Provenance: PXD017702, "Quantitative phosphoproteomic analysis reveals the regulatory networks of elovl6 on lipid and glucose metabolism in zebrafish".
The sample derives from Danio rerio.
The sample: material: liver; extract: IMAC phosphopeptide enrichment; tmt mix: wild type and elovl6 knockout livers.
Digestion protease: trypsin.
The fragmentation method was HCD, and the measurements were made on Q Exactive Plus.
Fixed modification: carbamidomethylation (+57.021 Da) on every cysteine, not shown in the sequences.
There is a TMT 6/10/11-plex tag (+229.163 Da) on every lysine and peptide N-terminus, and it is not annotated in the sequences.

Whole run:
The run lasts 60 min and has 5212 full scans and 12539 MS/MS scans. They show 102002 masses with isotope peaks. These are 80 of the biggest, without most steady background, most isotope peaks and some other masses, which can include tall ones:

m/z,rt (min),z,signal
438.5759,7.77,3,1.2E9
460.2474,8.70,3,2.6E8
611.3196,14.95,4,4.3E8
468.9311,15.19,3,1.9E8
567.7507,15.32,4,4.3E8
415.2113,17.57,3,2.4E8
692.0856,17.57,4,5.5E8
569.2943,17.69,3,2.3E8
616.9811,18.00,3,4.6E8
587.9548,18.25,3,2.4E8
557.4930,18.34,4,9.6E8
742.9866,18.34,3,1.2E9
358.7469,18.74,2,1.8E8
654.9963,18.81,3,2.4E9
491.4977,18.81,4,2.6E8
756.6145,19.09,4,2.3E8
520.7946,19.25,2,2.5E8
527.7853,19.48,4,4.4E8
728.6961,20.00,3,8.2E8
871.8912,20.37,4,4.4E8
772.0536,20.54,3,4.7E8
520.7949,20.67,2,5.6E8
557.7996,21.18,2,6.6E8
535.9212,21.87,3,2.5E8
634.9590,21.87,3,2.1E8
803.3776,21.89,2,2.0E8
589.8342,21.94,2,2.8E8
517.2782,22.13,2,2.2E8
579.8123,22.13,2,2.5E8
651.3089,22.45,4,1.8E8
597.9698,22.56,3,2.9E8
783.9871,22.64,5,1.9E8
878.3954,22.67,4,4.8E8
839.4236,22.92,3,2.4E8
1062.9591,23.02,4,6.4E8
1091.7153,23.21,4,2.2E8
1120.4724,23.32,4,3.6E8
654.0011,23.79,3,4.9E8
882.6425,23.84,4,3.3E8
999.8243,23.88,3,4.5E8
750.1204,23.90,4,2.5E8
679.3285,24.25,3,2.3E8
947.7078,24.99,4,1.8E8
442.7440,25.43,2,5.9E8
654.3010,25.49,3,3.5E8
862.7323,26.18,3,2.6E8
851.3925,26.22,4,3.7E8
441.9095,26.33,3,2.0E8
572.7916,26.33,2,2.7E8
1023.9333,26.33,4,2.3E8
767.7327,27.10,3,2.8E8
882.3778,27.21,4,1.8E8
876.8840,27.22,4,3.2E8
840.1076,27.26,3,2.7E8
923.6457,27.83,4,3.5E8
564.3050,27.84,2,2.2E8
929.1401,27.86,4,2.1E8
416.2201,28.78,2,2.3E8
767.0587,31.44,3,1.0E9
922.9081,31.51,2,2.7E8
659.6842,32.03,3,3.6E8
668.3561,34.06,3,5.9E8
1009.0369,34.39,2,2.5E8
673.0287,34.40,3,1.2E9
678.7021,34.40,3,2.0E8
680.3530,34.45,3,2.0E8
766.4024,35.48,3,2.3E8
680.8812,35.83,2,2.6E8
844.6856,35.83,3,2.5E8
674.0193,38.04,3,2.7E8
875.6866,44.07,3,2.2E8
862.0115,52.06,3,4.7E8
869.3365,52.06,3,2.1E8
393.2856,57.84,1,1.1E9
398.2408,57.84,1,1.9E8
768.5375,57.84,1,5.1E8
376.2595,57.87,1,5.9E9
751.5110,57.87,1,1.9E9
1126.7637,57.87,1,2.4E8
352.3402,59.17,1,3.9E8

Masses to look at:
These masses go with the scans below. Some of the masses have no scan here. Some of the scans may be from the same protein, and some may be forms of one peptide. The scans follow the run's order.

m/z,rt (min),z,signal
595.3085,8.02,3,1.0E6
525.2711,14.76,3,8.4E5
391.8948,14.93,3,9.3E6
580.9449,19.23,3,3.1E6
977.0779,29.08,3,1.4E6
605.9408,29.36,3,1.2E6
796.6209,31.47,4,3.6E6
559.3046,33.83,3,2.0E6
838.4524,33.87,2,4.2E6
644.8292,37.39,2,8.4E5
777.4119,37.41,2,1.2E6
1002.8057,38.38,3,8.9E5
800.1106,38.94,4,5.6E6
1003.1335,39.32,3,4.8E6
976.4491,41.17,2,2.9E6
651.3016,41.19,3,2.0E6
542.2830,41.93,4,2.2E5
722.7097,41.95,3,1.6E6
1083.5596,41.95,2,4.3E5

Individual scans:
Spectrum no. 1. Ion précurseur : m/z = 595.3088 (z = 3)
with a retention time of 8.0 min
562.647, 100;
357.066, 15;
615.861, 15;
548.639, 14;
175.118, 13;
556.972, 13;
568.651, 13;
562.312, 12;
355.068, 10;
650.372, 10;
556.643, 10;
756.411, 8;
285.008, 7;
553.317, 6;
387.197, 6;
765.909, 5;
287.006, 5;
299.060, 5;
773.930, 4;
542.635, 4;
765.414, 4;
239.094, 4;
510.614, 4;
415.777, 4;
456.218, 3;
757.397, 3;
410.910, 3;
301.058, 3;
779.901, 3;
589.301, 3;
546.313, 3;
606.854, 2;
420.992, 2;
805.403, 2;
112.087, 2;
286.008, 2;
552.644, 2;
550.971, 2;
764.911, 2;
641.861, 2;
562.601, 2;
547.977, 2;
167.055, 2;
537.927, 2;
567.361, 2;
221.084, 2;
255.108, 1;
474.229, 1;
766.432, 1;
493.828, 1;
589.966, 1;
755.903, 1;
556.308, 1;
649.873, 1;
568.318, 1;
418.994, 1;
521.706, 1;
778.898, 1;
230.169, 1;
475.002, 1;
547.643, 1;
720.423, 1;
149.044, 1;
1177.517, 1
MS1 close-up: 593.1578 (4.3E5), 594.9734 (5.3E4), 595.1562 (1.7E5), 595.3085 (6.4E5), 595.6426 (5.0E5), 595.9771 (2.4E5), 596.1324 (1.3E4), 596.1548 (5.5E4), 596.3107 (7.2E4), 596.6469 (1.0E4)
Sequence: no confident match

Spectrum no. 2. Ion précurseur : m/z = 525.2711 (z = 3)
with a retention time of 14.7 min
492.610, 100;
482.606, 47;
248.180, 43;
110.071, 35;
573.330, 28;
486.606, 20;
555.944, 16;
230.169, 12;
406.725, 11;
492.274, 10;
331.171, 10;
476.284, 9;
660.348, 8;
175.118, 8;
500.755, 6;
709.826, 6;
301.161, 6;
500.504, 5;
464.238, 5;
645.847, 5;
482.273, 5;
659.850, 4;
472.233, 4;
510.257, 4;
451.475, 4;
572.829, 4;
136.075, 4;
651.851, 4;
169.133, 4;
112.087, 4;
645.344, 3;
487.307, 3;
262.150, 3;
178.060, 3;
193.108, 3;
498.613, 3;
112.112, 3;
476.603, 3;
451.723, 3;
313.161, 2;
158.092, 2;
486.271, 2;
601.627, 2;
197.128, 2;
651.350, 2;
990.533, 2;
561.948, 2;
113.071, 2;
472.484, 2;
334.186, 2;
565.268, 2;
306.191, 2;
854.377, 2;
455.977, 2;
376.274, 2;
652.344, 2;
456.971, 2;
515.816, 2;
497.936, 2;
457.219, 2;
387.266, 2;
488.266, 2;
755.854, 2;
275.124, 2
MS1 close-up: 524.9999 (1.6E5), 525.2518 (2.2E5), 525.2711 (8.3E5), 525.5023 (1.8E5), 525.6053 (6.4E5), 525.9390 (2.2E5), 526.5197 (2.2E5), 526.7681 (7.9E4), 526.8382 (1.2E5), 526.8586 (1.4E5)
Sequence: SVKAEGDS[Phospho]SR
P(correct): 65%
Not ruled out: SVKAEGDSS[Phospho]R [5%]
The site of the modification is ambiguous.
Source protein: Signal-induced proliferation-associated 1-like 1 (sipa1l1, Q5TYS4), if the peptide is right
Fragment assignments, assuming the first:
m/z 175.118: y1
m/z 262.150: y2
m/z 387.266: b3(2+)
m/z 487.307: b5(2+)
m/z 515.816: b6(2+)
m/z 573.330: b7(2+)
m/z 158.092: y1-NH3
m/z 331.171: y3-H3PO4
m/z 651.350: b9-H3PO4(2+)
m/z 492.610: p-H3PO4(3+)
m/z 112.087: imm. R-NH3
m/z 230.169: tag ion
m/z 651.851: b9-H3PO4(2+) iso1

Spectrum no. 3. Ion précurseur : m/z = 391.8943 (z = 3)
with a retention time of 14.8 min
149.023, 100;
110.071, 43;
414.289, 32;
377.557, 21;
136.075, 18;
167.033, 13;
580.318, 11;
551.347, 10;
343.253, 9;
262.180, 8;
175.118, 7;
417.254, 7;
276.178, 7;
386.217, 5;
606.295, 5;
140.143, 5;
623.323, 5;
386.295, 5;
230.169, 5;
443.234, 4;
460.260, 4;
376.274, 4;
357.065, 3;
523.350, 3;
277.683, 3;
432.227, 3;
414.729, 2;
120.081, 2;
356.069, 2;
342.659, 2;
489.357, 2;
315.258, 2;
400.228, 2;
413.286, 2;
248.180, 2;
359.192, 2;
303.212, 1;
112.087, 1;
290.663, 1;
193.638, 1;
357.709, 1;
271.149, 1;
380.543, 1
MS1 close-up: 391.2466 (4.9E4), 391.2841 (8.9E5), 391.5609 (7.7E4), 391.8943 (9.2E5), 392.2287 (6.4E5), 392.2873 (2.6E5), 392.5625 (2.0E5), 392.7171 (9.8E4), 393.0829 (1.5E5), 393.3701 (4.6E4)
Sequence: no peptide assigned

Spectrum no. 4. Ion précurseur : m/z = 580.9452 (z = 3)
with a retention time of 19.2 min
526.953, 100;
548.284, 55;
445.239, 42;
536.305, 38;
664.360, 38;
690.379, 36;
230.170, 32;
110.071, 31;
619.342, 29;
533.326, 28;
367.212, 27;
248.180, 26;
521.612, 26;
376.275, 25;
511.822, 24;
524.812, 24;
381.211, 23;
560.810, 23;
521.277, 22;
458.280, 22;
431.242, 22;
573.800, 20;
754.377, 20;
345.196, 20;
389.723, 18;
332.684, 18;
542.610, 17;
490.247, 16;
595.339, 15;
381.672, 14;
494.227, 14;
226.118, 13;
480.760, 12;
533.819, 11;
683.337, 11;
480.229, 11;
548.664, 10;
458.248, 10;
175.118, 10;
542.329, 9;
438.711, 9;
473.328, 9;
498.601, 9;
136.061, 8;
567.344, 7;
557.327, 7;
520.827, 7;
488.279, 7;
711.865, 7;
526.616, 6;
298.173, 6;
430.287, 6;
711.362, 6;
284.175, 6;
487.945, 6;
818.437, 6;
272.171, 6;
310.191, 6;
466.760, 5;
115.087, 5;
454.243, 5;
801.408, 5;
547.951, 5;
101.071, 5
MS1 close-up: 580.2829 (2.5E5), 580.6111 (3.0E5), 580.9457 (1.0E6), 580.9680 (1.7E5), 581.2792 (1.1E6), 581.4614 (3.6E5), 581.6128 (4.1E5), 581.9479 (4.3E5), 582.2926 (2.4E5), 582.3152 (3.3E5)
Sequence: DLHS[Phospho]PQAM[Oxidation]CK
P(correct): 99%
Not ruled out: none in contention
Source protein: Signal-induced proliferation-associated 1-like 1 (sipa1l1, Q5TYS4)
Fragment assignments:
m/z 376.275: y1
m/z 536.305: y2
m/z 683.337: y3
m/z 754.377: y4
m/z 490.247: y6(2+)
m/z 345.196: b1
m/z 458.280: b2
m/z 595.339: b3
m/z 298.173: b3(2+)
m/z 381.672: b4(2+)
m/z 494.227: b6(2+)
m/z 619.342: y3-CH4SO
m/z 690.379: y4-CH4SO
m/z 818.437: y5-CH4SO
m/z 458.248: y6-CH4SO(2+)
m/z 664.360: b4-H3PO4
m/z 332.684: b4-H3PO4(2+)
m/z 381.211: b5-H3PO4(2+)
m/z 445.239: b6-H3PO4(2+)
m/z 480.760: b7-H3PO4(2+)
m/z 430.287: a2
m/z 567.344: a3
m/z 548.284: p-H3PO4(3+)
m/z 101.071: imm. Q
m/z 110.071: imm. H
m/z 230.170: tag ion

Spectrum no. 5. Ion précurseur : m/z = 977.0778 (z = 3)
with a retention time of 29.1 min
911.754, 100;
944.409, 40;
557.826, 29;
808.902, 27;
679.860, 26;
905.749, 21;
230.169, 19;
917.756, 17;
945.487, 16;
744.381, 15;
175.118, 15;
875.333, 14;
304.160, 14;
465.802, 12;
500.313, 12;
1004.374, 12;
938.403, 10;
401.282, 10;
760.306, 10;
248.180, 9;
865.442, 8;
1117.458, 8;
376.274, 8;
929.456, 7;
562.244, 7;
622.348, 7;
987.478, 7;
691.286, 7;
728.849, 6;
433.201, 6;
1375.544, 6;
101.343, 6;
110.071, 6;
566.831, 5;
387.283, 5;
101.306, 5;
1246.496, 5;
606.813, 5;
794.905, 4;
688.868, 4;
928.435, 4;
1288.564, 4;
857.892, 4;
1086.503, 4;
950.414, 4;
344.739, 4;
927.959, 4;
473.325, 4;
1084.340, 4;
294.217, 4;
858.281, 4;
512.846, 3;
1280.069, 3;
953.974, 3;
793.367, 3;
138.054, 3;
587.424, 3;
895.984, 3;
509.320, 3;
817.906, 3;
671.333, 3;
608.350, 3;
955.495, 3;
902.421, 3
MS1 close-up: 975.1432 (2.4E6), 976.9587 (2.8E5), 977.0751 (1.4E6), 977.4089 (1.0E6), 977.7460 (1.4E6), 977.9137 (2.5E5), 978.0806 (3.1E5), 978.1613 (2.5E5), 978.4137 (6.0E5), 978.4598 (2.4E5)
Sequence: KTIES[Phospho]DEDEELEDS[Phospho]EEEER
P(correct): 99%
Not ruled out: none in contention
Source protein: HIRA-interacting protein 3 (hirip3, Q7SXB4)
Fragment assignments:
m/z 175.118: y1
m/z 304.160: y2
m/z 433.201: y3
m/z 562.244: y4
m/z 691.286: y5
m/z 858.281: y6
m/z 587.424: b1
m/z 294.217: b1(2+)
m/z 344.739: b2(2+)
m/z 401.282: b3(2+)
m/z 465.802: b4(2+)
m/z 606.813: b6(2+)
m/z 671.333: b7(2+)
m/z 728.849: b8(2+)
m/z 793.367: b9(2+)
m/z 857.892: b10(2+)
m/z 760.306: y6-H3PO4
m/z 875.333: y7-H3PO4
m/z 1004.374: y8-H3PO4
m/z 1084.340: y8-H2O
m/z 1117.458: y9-H3PO4
m/z 1246.496: y10-H3PO4
m/z 1375.544: y11-H3PO4
m/z 500.313: b5-H3PO4(2+)
m/z 557.826: b6-H3PO4(2+)
m/z 622.348: b7-H3PO4(2+)
m/z 679.860: b8-H3PO4(2+)
m/z 744.381: b9-H3PO4(2+)
m/z 808.902: b10-H3PO4(2+)
m/z 865.442: b11-H3PO4(2+)
m/z 987.478: b13-H3PO4(2+)
m/z 944.409: p-H3PO4(3+)
m/z 230.169: tag ion

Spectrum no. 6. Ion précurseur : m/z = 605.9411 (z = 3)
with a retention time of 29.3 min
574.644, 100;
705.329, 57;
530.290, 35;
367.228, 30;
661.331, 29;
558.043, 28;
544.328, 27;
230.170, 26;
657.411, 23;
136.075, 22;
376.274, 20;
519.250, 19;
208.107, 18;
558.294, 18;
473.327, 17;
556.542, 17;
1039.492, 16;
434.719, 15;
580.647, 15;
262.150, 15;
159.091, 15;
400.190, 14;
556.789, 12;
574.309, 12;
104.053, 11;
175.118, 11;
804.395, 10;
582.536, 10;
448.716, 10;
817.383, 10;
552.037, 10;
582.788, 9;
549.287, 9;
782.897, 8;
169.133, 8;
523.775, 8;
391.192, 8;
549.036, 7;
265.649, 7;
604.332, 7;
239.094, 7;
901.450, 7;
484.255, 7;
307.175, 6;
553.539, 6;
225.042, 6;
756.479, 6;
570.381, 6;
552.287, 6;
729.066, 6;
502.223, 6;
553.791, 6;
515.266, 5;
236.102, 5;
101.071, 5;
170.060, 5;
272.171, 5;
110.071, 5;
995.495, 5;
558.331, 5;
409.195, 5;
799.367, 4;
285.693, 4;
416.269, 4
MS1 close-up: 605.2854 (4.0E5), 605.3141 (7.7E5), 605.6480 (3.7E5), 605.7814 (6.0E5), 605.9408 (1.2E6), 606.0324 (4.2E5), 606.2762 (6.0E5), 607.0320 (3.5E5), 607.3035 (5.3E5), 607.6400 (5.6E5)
Sequence: HYMSS[Phospho]PVWQESR
P(correct): 80%
Not ruled out: HYMS[Phospho]SPVWQESR [20%]
The site of the modification is ambiguous.
Source protein: Si:ch211-191a24.3 isoform X1 (tns3.2, A0AB32TFI3)
Fragment assignments, assuming the first:
m/z 175.118: y1
m/z 262.150: y2
m/z 391.192: y3
m/z 519.250: y4
m/z 705.329: y5
m/z 804.395: y6
m/z 901.450: y7
m/z 367.228: b1
m/z 530.290: b2
m/z 265.649: b2(2+)
m/z 661.331: b3
m/z 502.223: y4-NH3
m/z 817.383: b5-H3PO4
m/z 409.195: b5-H3PO4(2+)
m/z 101.071: imm. Q
m/z 104.053: imm. M
m/z 110.071: imm. H
m/z 136.075: imm. Y
m/z 159.091: imm. W
m/z 230.170: tag ion

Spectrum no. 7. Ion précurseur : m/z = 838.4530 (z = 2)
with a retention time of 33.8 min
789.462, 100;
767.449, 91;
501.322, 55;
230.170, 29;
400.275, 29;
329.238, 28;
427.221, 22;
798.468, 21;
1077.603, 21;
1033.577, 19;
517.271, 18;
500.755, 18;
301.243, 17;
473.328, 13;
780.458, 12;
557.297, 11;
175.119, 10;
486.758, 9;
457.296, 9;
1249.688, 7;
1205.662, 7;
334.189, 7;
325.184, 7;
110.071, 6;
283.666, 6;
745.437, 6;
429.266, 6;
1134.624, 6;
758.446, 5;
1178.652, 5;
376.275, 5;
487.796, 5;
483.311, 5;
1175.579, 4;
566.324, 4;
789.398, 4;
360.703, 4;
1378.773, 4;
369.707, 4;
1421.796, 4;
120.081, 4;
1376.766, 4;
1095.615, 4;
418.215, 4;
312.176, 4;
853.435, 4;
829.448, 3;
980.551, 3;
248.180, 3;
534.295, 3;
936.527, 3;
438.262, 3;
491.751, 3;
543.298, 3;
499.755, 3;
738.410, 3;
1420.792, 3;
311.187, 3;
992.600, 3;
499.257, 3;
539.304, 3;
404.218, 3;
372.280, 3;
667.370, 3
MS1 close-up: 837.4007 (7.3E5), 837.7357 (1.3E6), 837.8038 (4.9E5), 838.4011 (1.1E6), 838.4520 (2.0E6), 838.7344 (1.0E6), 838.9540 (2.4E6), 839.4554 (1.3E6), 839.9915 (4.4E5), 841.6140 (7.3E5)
Sequence: VATPPPTVLQTS[Phospho]R
P(correct): 55%
Not ruled out: VATPPPTVLQT[Phospho]SR [30%]; VATPPPT[Phospho]VLQTSR [15%]
The site of the modification is ambiguous.
Source protein: Si:ch211-191a24.3 isoform X1 (tns3.2, A0AB32TFI3)
Fragment assignments, assuming the first:
m/z 175.119: y1
m/z 1175.579: y10
m/z 329.238: b1
m/z 400.275: b2
m/z 501.322: b3
m/z 992.600: b8
m/z 980.551: y9-H3PO4
m/z 1077.603: y10-H3PO4
m/z 539.304: y10-H3PO4(2+)
m/z 1178.652: y11-H3PO4
m/z 1249.688: y12-H3PO4
m/z 483.311: b3-H2O
m/z 301.243: a1
m/z 372.280: a2
m/z 473.328: a3
m/z 789.462: p-H3PO4(2+)
m/z 829.448: p-H2O(2+)
m/z 230.170: tag ion

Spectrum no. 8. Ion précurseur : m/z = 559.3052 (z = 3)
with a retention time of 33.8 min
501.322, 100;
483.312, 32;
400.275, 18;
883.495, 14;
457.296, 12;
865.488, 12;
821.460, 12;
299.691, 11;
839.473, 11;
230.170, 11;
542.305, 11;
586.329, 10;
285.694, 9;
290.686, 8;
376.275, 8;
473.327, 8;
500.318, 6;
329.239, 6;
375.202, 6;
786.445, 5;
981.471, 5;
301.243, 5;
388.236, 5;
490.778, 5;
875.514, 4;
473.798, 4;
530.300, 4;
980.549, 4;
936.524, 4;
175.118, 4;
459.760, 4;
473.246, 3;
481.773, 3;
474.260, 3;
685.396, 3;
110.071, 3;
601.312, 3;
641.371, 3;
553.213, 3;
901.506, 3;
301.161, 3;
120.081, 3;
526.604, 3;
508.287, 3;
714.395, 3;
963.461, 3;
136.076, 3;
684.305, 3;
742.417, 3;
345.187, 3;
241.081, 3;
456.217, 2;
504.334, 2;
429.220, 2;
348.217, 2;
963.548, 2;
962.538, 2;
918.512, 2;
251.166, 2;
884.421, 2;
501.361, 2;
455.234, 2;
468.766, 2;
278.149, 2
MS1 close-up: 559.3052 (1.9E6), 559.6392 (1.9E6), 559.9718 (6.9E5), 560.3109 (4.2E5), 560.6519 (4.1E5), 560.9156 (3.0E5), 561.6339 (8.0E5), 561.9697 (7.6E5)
Sequence: VATPPPTVLQTS[Phospho]R
P(correct): 75%
Not ruled out: VATPPPTVLQT[Phospho]SR [25%]
The site of the modification is ambiguous.
Source protein: Si:ch211-191a24.3 isoform X1 (tns3.2, A0AB32TFI3)
Fragment assignments, assuming the first:
m/z 175.118: y1
m/z 684.305: y5
m/z 884.421: y7
m/z 981.471: y8
m/z 329.239: b1
m/z 400.275: b2
m/z 501.322: b3
m/z 345.187: y3-H3PO4
m/z 473.246: y4-H3PO4
m/z 553.213: y4-H2O
m/z 586.329: y5-H3PO4
m/z 685.396: y6-H3PO4
m/z 786.445: y7-H3PO4
m/z 883.495: y8-H3PO4
m/z 963.461: y8-H2O
m/z 980.549: y9-H3PO4
m/z 490.778: y9-H3PO4(2+)
m/z 483.312: b3-H2O
m/z 875.514: b7-H2O
m/z 301.243: a1
m/z 473.327: a3
m/z 230.170: tag ion

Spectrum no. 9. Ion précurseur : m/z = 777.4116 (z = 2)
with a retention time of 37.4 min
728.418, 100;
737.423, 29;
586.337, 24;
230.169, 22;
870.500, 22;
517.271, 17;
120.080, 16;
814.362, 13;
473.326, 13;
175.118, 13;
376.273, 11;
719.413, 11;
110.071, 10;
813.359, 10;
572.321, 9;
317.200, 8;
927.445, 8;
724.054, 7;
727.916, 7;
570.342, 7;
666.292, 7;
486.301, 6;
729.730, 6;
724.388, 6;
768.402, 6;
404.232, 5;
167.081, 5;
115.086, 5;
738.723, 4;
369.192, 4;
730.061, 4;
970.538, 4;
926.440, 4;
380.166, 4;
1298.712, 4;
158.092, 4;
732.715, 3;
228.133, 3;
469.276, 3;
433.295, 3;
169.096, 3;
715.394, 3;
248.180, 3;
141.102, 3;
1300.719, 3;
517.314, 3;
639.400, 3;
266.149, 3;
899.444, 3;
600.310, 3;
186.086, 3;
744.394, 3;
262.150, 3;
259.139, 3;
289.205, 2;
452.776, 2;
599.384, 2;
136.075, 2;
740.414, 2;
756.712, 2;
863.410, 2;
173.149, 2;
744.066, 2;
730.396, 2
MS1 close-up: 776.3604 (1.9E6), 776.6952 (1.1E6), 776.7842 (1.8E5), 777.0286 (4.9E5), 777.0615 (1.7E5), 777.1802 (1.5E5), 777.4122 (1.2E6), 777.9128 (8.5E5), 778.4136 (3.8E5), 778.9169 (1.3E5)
Sequence: SSIS[Phospho]PSSLPITR
P(correct): 99%
Not ruled out: none in contention
Source protein: [histone H3]-dimethyl-L-lysine(36) demethylase (kdm2ab, A0A8M1PZC6)
Fragment assignments:
m/z 175.118: y1
m/z 486.301: y4
m/z 599.384: y5
m/z 870.500: y8
m/z 317.200: b1
m/z 404.232: b2
m/z 517.314: b3
m/z 158.092: y1-NH3
m/z 259.139: y2-NH3
m/z 469.276: y4-NH3
m/z 586.337: b4-H3PO4
m/z 970.538: b8-H3PO4
m/z 289.205: a1
m/z 728.418: p-H3PO4(2+)
m/z 768.402: p-H2O(2+)
m/z 230.169: tag ion

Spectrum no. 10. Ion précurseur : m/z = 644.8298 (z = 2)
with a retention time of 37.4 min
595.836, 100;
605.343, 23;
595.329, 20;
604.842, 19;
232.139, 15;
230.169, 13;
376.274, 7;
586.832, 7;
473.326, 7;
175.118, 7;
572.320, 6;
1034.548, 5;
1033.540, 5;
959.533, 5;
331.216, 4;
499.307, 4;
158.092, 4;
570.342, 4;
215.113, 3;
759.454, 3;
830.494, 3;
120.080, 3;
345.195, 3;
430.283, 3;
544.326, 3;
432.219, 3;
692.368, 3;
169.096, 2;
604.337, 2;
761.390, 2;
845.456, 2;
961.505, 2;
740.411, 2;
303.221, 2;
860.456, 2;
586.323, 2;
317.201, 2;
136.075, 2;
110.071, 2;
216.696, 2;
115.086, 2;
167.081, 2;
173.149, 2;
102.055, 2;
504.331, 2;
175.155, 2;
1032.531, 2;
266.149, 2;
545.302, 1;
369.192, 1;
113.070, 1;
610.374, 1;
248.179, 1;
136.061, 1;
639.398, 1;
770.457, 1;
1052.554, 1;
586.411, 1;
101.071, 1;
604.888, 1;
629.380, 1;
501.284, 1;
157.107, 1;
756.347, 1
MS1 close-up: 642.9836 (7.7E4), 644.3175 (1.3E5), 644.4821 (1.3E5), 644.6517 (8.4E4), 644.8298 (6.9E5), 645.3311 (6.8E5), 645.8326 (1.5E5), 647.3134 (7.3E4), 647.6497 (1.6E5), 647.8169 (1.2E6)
Sequence: TVS[Phospho]FLAEGR
P(correct): 99%
Not ruled out: none in contention
Source protein: Protein Shroom1 (shroom1, A0A0R4ITP7)
Fragment assignments:
m/z 175.118: y1
m/z 232.139: y2
m/z 432.219: y4
m/z 545.302: y5
m/z 692.368: y6
m/z 331.216: b1
m/z 430.283: b2
m/z 157.107: y1-H2O
m/z 158.092: y1-NH3
m/z 215.113: y2-NH3
m/z 761.390: y7-H3PO4
m/z 860.456: y8-H3PO4
m/z 499.307: b3-H3PO4
m/z 759.454: b5-H3PO4
m/z 830.494: b6-H3PO4
m/z 959.533: b7-H3PO4
m/z 303.221: a1
m/z 595.836: p-H3PO4(2+)
m/z 102.055: imm. E
m/z 120.080: imm. F
m/z 230.169: tag ion

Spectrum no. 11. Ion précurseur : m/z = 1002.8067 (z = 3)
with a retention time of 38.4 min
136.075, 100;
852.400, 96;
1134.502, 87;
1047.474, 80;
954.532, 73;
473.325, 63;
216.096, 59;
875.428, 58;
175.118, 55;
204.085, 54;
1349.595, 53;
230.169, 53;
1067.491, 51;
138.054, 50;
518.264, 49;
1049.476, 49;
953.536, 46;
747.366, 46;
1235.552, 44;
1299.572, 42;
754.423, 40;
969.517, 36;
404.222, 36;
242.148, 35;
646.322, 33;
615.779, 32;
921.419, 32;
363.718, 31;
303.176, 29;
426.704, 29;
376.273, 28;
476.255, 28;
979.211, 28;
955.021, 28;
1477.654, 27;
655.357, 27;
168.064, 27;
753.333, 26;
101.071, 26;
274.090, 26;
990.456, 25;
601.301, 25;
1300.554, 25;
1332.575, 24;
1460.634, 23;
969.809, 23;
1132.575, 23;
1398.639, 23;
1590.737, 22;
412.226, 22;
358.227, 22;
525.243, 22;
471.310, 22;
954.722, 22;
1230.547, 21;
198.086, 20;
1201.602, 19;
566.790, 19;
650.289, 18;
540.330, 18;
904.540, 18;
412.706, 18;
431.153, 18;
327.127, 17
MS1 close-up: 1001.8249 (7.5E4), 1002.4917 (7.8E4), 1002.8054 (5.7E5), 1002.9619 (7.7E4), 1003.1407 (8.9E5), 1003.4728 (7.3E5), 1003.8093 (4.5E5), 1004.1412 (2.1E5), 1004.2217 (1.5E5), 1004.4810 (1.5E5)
Sequence: QLS[Phospho]DVSQYSVLQNTSGDQTQNTQR
P(correct): 99%
Not ruled out: none in contention
Source protein: Si:ch211-191a24.3 isoform X1 (tns3.2, A0AB32TFI3)
Fragment assignments:
m/z 175.118: y1
m/z 303.176: y2
m/z 404.222: y3
m/z 518.264: y4
m/z 646.322: y5
m/z 747.366: y6
m/z 875.428: y7
m/z 990.456: y8
m/z 1047.474: y9
m/z 1134.502: y10
m/z 1235.552: y11
m/z 1349.595: y12
m/z 1477.654: y13
m/z 1590.737: y14
m/z 358.227: b1
m/z 471.310: b2
m/z 753.333: b4
m/z 852.400: b5
m/z 1067.491: b7
m/z 1230.547: b8
m/z 1332.575: y12-NH3
m/z 1460.634: y13-NH3
m/z 540.330: b3-H3PO4
m/z 655.357: b4-H3PO4
m/z 754.423: b5-H3PO4
m/z 921.419: b6-H2O
m/z 969.517: b7-H3PO4
m/z 1049.476: b7-H2O
m/z 1132.575: b8-H3PO4
m/z 1299.572: b9-H2O
m/z 1300.554: b9-NH3
m/z 1398.639: b10-H2O
m/z 198.086: internal SQ-H2O
m/z 216.096: internal SQ
m/z 242.148: internal LQ
m/z 101.071: imm. Q
m/z 136.075: imm. Y
m/z 230.169: tag ion

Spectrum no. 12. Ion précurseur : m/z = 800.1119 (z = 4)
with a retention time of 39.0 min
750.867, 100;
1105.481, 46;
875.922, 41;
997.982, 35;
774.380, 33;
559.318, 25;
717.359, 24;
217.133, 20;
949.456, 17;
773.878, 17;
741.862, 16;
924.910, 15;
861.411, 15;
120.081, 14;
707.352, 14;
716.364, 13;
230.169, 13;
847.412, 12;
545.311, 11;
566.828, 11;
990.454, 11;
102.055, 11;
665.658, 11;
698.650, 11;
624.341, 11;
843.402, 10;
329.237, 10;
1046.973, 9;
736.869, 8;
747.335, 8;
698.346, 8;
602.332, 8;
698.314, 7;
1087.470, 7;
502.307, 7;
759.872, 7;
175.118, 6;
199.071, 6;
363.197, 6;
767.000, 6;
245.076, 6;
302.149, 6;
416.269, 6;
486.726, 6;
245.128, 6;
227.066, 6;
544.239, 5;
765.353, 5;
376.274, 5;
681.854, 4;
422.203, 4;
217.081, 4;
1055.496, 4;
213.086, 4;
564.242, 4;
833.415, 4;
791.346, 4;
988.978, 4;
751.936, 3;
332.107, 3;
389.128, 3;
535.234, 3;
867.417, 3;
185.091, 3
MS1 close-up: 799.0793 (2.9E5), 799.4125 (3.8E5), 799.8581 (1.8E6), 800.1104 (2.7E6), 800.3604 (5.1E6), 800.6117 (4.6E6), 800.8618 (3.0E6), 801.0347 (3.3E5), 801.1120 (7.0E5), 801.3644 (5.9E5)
Sequence: VSEGDGSEDPFGFDS[Phospho]DDESKPVTSR
P(correct): 99%
Not ruled out: none in contention
Source protein: Wings apart-like protein homolog (waplb, A0A8M9QEL9)
Fragment assignments:
m/z 175.118: y1
m/z 363.197: y3
m/z 559.318: y5
m/z 502.307: y7(2+)
m/z 566.828: y8(2+)
m/z 624.341: y9(2+)
m/z 681.854: y10(2+)
m/z 765.353: y11(2+)
m/z 924.910: y14(2+)
m/z 1046.973: y16(2+)
m/z 698.314: y16(3+)
m/z 329.237: b1
m/z 416.269: b2
m/z 545.311: b3
m/z 602.332: b4
m/z 717.359: b5
m/z 774.380: b6
m/z 861.411: b7
m/z 990.454: b8
m/z 1105.481: b9
m/z 716.364: y11-H3PO4(2+)
m/z 773.878: y12-H3PO4(2+)
m/z 847.412: y13-H3PO4(2+)
m/z 875.922: y14-H3PO4(2+)
m/z 949.456: y15-H3PO4(2+)
m/z 997.982: y16-H3PO4(2+)
m/z 1055.496: y17-H3PO4(2+)
m/z 843.402: b7-H2O
m/z 1087.470: b9-H2O
m/z 833.415: a7
m/z 185.091: internal DP-CO
m/z 199.071: internal SE-H2O
m/z 213.086: internal DP
m/z 217.081: internal SE
m/z 217.133: internal PF-CO
m/z 227.066: internal ED-H2O
m/z 245.076: internal ED
m/z 245.128: internal PF
m/z 302.149: internal PFG
m/z 332.107: internal SED
m/z 389.128: internal SEGD
m/z 564.242: internal PFGFD
m/z 102.055: imm. E
m/z 120.081: imm. F
m/z 230.169: tag ion
m/z 698.650: y16(3+) iso1

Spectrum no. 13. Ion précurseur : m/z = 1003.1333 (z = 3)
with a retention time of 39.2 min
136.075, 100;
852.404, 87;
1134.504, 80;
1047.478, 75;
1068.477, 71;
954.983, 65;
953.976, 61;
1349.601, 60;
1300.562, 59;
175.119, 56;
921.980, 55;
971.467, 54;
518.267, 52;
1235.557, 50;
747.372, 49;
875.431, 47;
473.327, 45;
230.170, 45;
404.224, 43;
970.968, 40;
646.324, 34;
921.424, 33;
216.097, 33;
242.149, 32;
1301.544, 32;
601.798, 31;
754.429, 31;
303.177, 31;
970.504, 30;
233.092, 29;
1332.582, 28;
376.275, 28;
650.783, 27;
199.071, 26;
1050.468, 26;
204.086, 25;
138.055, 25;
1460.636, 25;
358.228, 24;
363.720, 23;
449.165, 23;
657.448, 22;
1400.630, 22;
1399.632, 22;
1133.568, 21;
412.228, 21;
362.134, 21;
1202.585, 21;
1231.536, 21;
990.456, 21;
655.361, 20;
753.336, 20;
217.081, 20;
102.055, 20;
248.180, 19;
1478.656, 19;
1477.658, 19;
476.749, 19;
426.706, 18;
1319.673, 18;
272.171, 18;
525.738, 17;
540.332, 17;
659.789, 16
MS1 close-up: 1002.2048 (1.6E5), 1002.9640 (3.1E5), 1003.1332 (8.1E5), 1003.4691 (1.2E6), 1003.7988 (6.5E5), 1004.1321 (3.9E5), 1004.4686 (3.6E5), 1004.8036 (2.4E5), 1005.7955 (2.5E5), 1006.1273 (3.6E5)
Sequence: QLS[Phospho]DVSEYSVLQNTSGDQTQNTQR
P(correct): 99%
Not ruled out: none in contention
Source protein: Si:ch211-191a24.3 isoform X1 (tns3.2, A0AB32TFI3) (or a close relative)
Fragment assignments:
m/z 175.119: y1
m/z 303.177: y2
m/z 404.224: y3
m/z 518.267: y4
m/z 646.324: y5
m/z 747.372: y6
m/z 875.431: y7
m/z 990.456: y8
m/z 1047.478: y9
m/z 1134.504: y10
m/z 1235.557: y11
m/z 1349.601: y12
m/z 1477.658: y13
m/z 358.228: b1
m/z 753.336: b4
m/z 852.404: b5
m/z 1068.477: b7
m/z 1231.536: b8
m/z 1332.582: y12-NH3
m/z 1460.636: y13-NH3
m/z 540.332: b3-H3PO4
m/z 655.361: b4-H3PO4
m/z 754.429: b5-H3PO4
m/z 921.424: b6-H2O
m/z 970.504: b7-H3PO4
m/z 1050.468: b7-H2O
m/z 1133.568: b8-H3PO4
m/z 1300.562: b9-H2O
m/z 1301.544: b9-NH3
m/z 1319.673: b10-H3PO4
m/z 1399.632: b10-H2O
m/z 199.071: internal SE-H2O
m/z 216.097: internal NT
m/z 217.081: internal SE
m/z 242.149: internal LQ
m/z 102.055: imm. E
m/z 136.075: imm. Y
m/z 230.170: tag ion
m/z 1400.630: b10-H2O iso1
m/z 1478.656: y13 iso1

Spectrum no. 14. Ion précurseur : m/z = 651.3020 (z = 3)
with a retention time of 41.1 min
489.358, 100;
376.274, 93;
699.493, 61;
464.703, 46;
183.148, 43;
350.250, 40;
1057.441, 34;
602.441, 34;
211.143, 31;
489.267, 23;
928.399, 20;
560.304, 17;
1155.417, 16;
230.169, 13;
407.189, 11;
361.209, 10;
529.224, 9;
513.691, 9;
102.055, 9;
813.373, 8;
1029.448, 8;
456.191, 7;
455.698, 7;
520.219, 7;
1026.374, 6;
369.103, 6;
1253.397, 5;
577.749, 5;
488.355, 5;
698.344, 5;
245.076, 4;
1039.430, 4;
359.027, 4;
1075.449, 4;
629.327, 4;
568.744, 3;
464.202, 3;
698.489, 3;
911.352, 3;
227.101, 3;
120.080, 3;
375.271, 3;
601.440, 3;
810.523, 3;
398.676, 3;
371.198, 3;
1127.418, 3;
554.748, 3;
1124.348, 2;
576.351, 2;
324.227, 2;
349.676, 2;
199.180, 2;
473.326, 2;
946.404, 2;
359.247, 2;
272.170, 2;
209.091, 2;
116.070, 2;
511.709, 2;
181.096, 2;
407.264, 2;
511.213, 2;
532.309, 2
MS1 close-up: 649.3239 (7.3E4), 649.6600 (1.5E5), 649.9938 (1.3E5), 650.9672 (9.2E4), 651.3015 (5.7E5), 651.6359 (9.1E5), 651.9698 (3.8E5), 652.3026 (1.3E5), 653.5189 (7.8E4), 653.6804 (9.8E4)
Sequence: MQAS[Phospho]S[Phospho]DDEPLIK
P(correct): 99%
Not ruled out: none in contention
Source protein: HIRA-interacting protein 3 (hirip3, Q7SXB4)
Fragment assignments:
m/z 376.274: y1
m/z 489.358: y2
m/z 602.441: y3
m/z 699.493: y4
m/z 350.250: y4(2+)
m/z 361.209: b1
m/z 489.267: b2
m/z 560.304: b3
m/z 1124.348: b7
m/z 1253.397: b8
m/z 359.247: y1-NH3
m/z 810.523: y5-H2O
m/z 629.327: b4-H3PO4
m/z 911.352: b6-H3PO4
m/z 1026.374: b7-H3PO4
m/z 1155.417: b8-H3PO4
m/z 532.309: a3
m/z 183.148: internal PL-CO
m/z 209.091: internal EP-H2O
m/z 211.143: internal PL
m/z 227.101: internal EP
m/z 245.076: internal DE
m/z 324.227: internal PLI
m/z 102.055: imm. E
m/z 230.169: tag ion

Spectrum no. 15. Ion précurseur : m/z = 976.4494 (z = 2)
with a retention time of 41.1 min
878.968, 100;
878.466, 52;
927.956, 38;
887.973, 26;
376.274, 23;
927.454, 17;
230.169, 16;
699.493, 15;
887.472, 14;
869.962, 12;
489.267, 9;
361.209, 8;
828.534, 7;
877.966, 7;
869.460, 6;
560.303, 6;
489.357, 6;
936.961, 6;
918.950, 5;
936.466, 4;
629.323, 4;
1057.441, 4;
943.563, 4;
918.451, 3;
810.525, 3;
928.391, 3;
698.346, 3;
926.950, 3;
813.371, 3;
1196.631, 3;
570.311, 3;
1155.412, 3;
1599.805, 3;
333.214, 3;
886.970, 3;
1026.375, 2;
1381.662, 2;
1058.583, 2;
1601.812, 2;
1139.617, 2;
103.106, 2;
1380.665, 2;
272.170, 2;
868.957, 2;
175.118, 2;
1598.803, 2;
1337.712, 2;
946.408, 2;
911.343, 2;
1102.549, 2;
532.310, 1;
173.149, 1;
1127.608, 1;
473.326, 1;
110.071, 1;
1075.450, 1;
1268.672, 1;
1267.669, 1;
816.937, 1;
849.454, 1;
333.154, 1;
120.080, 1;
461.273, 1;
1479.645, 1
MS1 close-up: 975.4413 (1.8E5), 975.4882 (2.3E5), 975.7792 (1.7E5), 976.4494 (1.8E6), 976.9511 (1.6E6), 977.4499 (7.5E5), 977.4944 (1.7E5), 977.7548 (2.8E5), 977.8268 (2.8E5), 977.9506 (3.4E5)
The same neutral mass as scan 14, in a different charge state and at about the same time. Shared peaks include scan 14's b1, b2, b3, y1, y2 and y4.
Sequence: MQAS[Phospho]S[Phospho]DDEPLIK
P(correct): 99%
Not ruled out: none in contention
Source protein: HIRA-interacting protein 3 (hirip3, Q7SXB4)
Fragment assignments:
m/z 376.274: y1
m/z 489.357: y2
m/z 699.493: y4
m/z 828.534: y5
m/z 943.563: y6
m/z 1058.583: y7
m/z 361.209: b1
m/z 489.267: b2
m/z 560.303: b3
m/z 810.525: y5-H2O
m/z 1127.608: y8-H3PO4
m/z 629.323: b4-H3PO4
m/z 911.343: b6-H3PO4
m/z 1026.375: b7-H3PO4
m/z 1155.412: b8-H3PO4
m/z 333.214: a1
m/z 461.273: a2
m/z 532.310: a3
m/z 927.454: p-H3PO4(2+)
m/z 230.169: tag ion
m/z 927.956: p-H3PO4(2+) iso1

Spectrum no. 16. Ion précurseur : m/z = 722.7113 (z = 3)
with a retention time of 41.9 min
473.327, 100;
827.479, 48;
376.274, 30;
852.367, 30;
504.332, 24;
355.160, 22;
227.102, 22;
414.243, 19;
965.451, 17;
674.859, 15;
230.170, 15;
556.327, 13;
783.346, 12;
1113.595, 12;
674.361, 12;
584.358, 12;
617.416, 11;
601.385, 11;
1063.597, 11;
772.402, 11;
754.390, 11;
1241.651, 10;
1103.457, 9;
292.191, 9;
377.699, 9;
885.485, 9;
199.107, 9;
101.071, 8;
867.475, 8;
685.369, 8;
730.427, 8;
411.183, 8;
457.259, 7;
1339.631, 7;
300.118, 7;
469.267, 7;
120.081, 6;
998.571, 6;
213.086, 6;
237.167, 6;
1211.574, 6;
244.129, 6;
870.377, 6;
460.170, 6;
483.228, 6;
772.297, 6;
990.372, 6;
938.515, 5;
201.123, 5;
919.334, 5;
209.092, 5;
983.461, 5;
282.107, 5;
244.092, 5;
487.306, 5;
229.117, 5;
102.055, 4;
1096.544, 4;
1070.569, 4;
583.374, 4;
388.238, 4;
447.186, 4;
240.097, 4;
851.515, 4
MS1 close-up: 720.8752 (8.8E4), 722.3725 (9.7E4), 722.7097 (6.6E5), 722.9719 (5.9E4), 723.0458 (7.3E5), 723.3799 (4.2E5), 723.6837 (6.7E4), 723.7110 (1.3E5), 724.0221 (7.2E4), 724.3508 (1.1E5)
Sequence: SAS[Phospho]VESLLDQPEQPK
P(correct): 99%
Not ruled out: none in contention
Source protein: Protein Shroom1 (shroom1, A0A0R4ITP7)
Fragment assignments:
m/z 376.274: y1
m/z 473.327: y2
m/z 237.167: y2(2+)
m/z 601.385: y3
m/z 730.427: y4
m/z 827.479: y5
m/z 414.243: y5(2+)
m/z 1070.569: y7
m/z 388.238: b2
m/z 783.346: b5
m/z 870.377: b6
m/z 983.461: b7
m/z 1096.544: b8
m/z 1211.574: b9
m/z 1339.631: b10
m/z 583.374: y3-H2O
m/z 584.358: y3-NH3
m/z 938.515: y6-NH3
m/z 469.267: y6-H2O(2+)
m/z 457.259: b3-H3PO4
m/z 556.327: b4-H3PO4
m/z 685.369: b5-H3PO4
m/z 772.402: b6-H3PO4
m/z 852.367: b6-H2O
m/z 885.485: b7-H3PO4
m/z 965.451: b7-H2O
m/z 998.571: b8-H3PO4
m/z 1113.595: b9-H3PO4
m/z 1241.651: b10-H3PO4
m/z 199.107: internal PE-CO
m/z 201.123: internal SL
m/z 209.092: internal PE-H2O
m/z 227.102: internal PE
m/z 229.117: internal VE
m/z 244.092: internal DQ
m/z 355.160: internal QPE
m/z 101.071: imm. Q
m/z 102.055: imm. E
m/z 230.170: tag ion

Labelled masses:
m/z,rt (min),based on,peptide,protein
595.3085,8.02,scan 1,unknown,-
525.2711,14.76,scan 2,SVKAEGDS[Phospho]SR (uncertain),"sipa1l1, if the peptide is right"
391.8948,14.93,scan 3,unknown,-
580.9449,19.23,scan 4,DLHS[Phospho]PQAM[Oxidation]CK,sipa1l1
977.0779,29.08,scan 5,KTIES[Phospho]DEDEELEDS[Phospho]EEEER,hirip3
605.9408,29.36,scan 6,HYMSS[Phospho]PVWQESR (site uncertain),tns3.2
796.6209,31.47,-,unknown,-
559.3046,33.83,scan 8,VATPPPTVLQTS[Phospho]R (site uncertain),tns3.2
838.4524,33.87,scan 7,VATPPPTVLQTS[Phospho]R (site uncertain),tns3.2
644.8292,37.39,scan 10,TVS[Phospho]FLAEGR,shroom1
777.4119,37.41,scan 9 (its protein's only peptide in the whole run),SSIS[Phospho]PSSLPITR,kdm2ab (rests on one peptide)
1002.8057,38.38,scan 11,QLS[Phospho]DVSQYSVLQNTSGDQTQNTQR,tns3.2
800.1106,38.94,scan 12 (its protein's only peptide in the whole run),VSEGDGSEDPFGFDS[Phospho]DDESKPVTSR,waplb (rests on one peptide)
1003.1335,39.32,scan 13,QLS[Phospho]DVSEYSVLQNTSGDQTQNTQR,tns3.2 (or a close relative)
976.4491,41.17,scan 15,MQAS[Phospho]S[Phospho]DDEPLIK,hirip3
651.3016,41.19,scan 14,MQAS[Phospho]S[Phospho]DDEPLIK,hirip3
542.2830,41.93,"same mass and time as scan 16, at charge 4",SAS[Phospho]VESLLDQPEQPK,shroom1
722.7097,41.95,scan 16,SAS[Phospho]VESLLDQPEQPK,shroom1
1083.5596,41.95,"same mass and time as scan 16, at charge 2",SAS[Phospho]VESLLDQPEQPK,shroom1

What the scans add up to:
- Scans 5, 14 and 15: 2 peptides of HIRA-interacting protein 3 (hirip3, Q7SXB4). These scans cover residues 62-73 and 180-198 of its 510 residues.
- Scans 6, 7, 8, 11 and 13: 4 peptides of Si:ch211-191a24.3 isoform X1 (tns3.2, A0AB32TFI3). These scans cover residues 615-638, 708-719 and 948-960 of its 1182 residues. 1 of the peptides could also come from a close relative.
- Scans 10 and 16: 2 peptides of Protein Shroom1 (shroom1, A0A0R4ITP7). These scans cover residues 767-781 and 877-885 of its 1347 residues.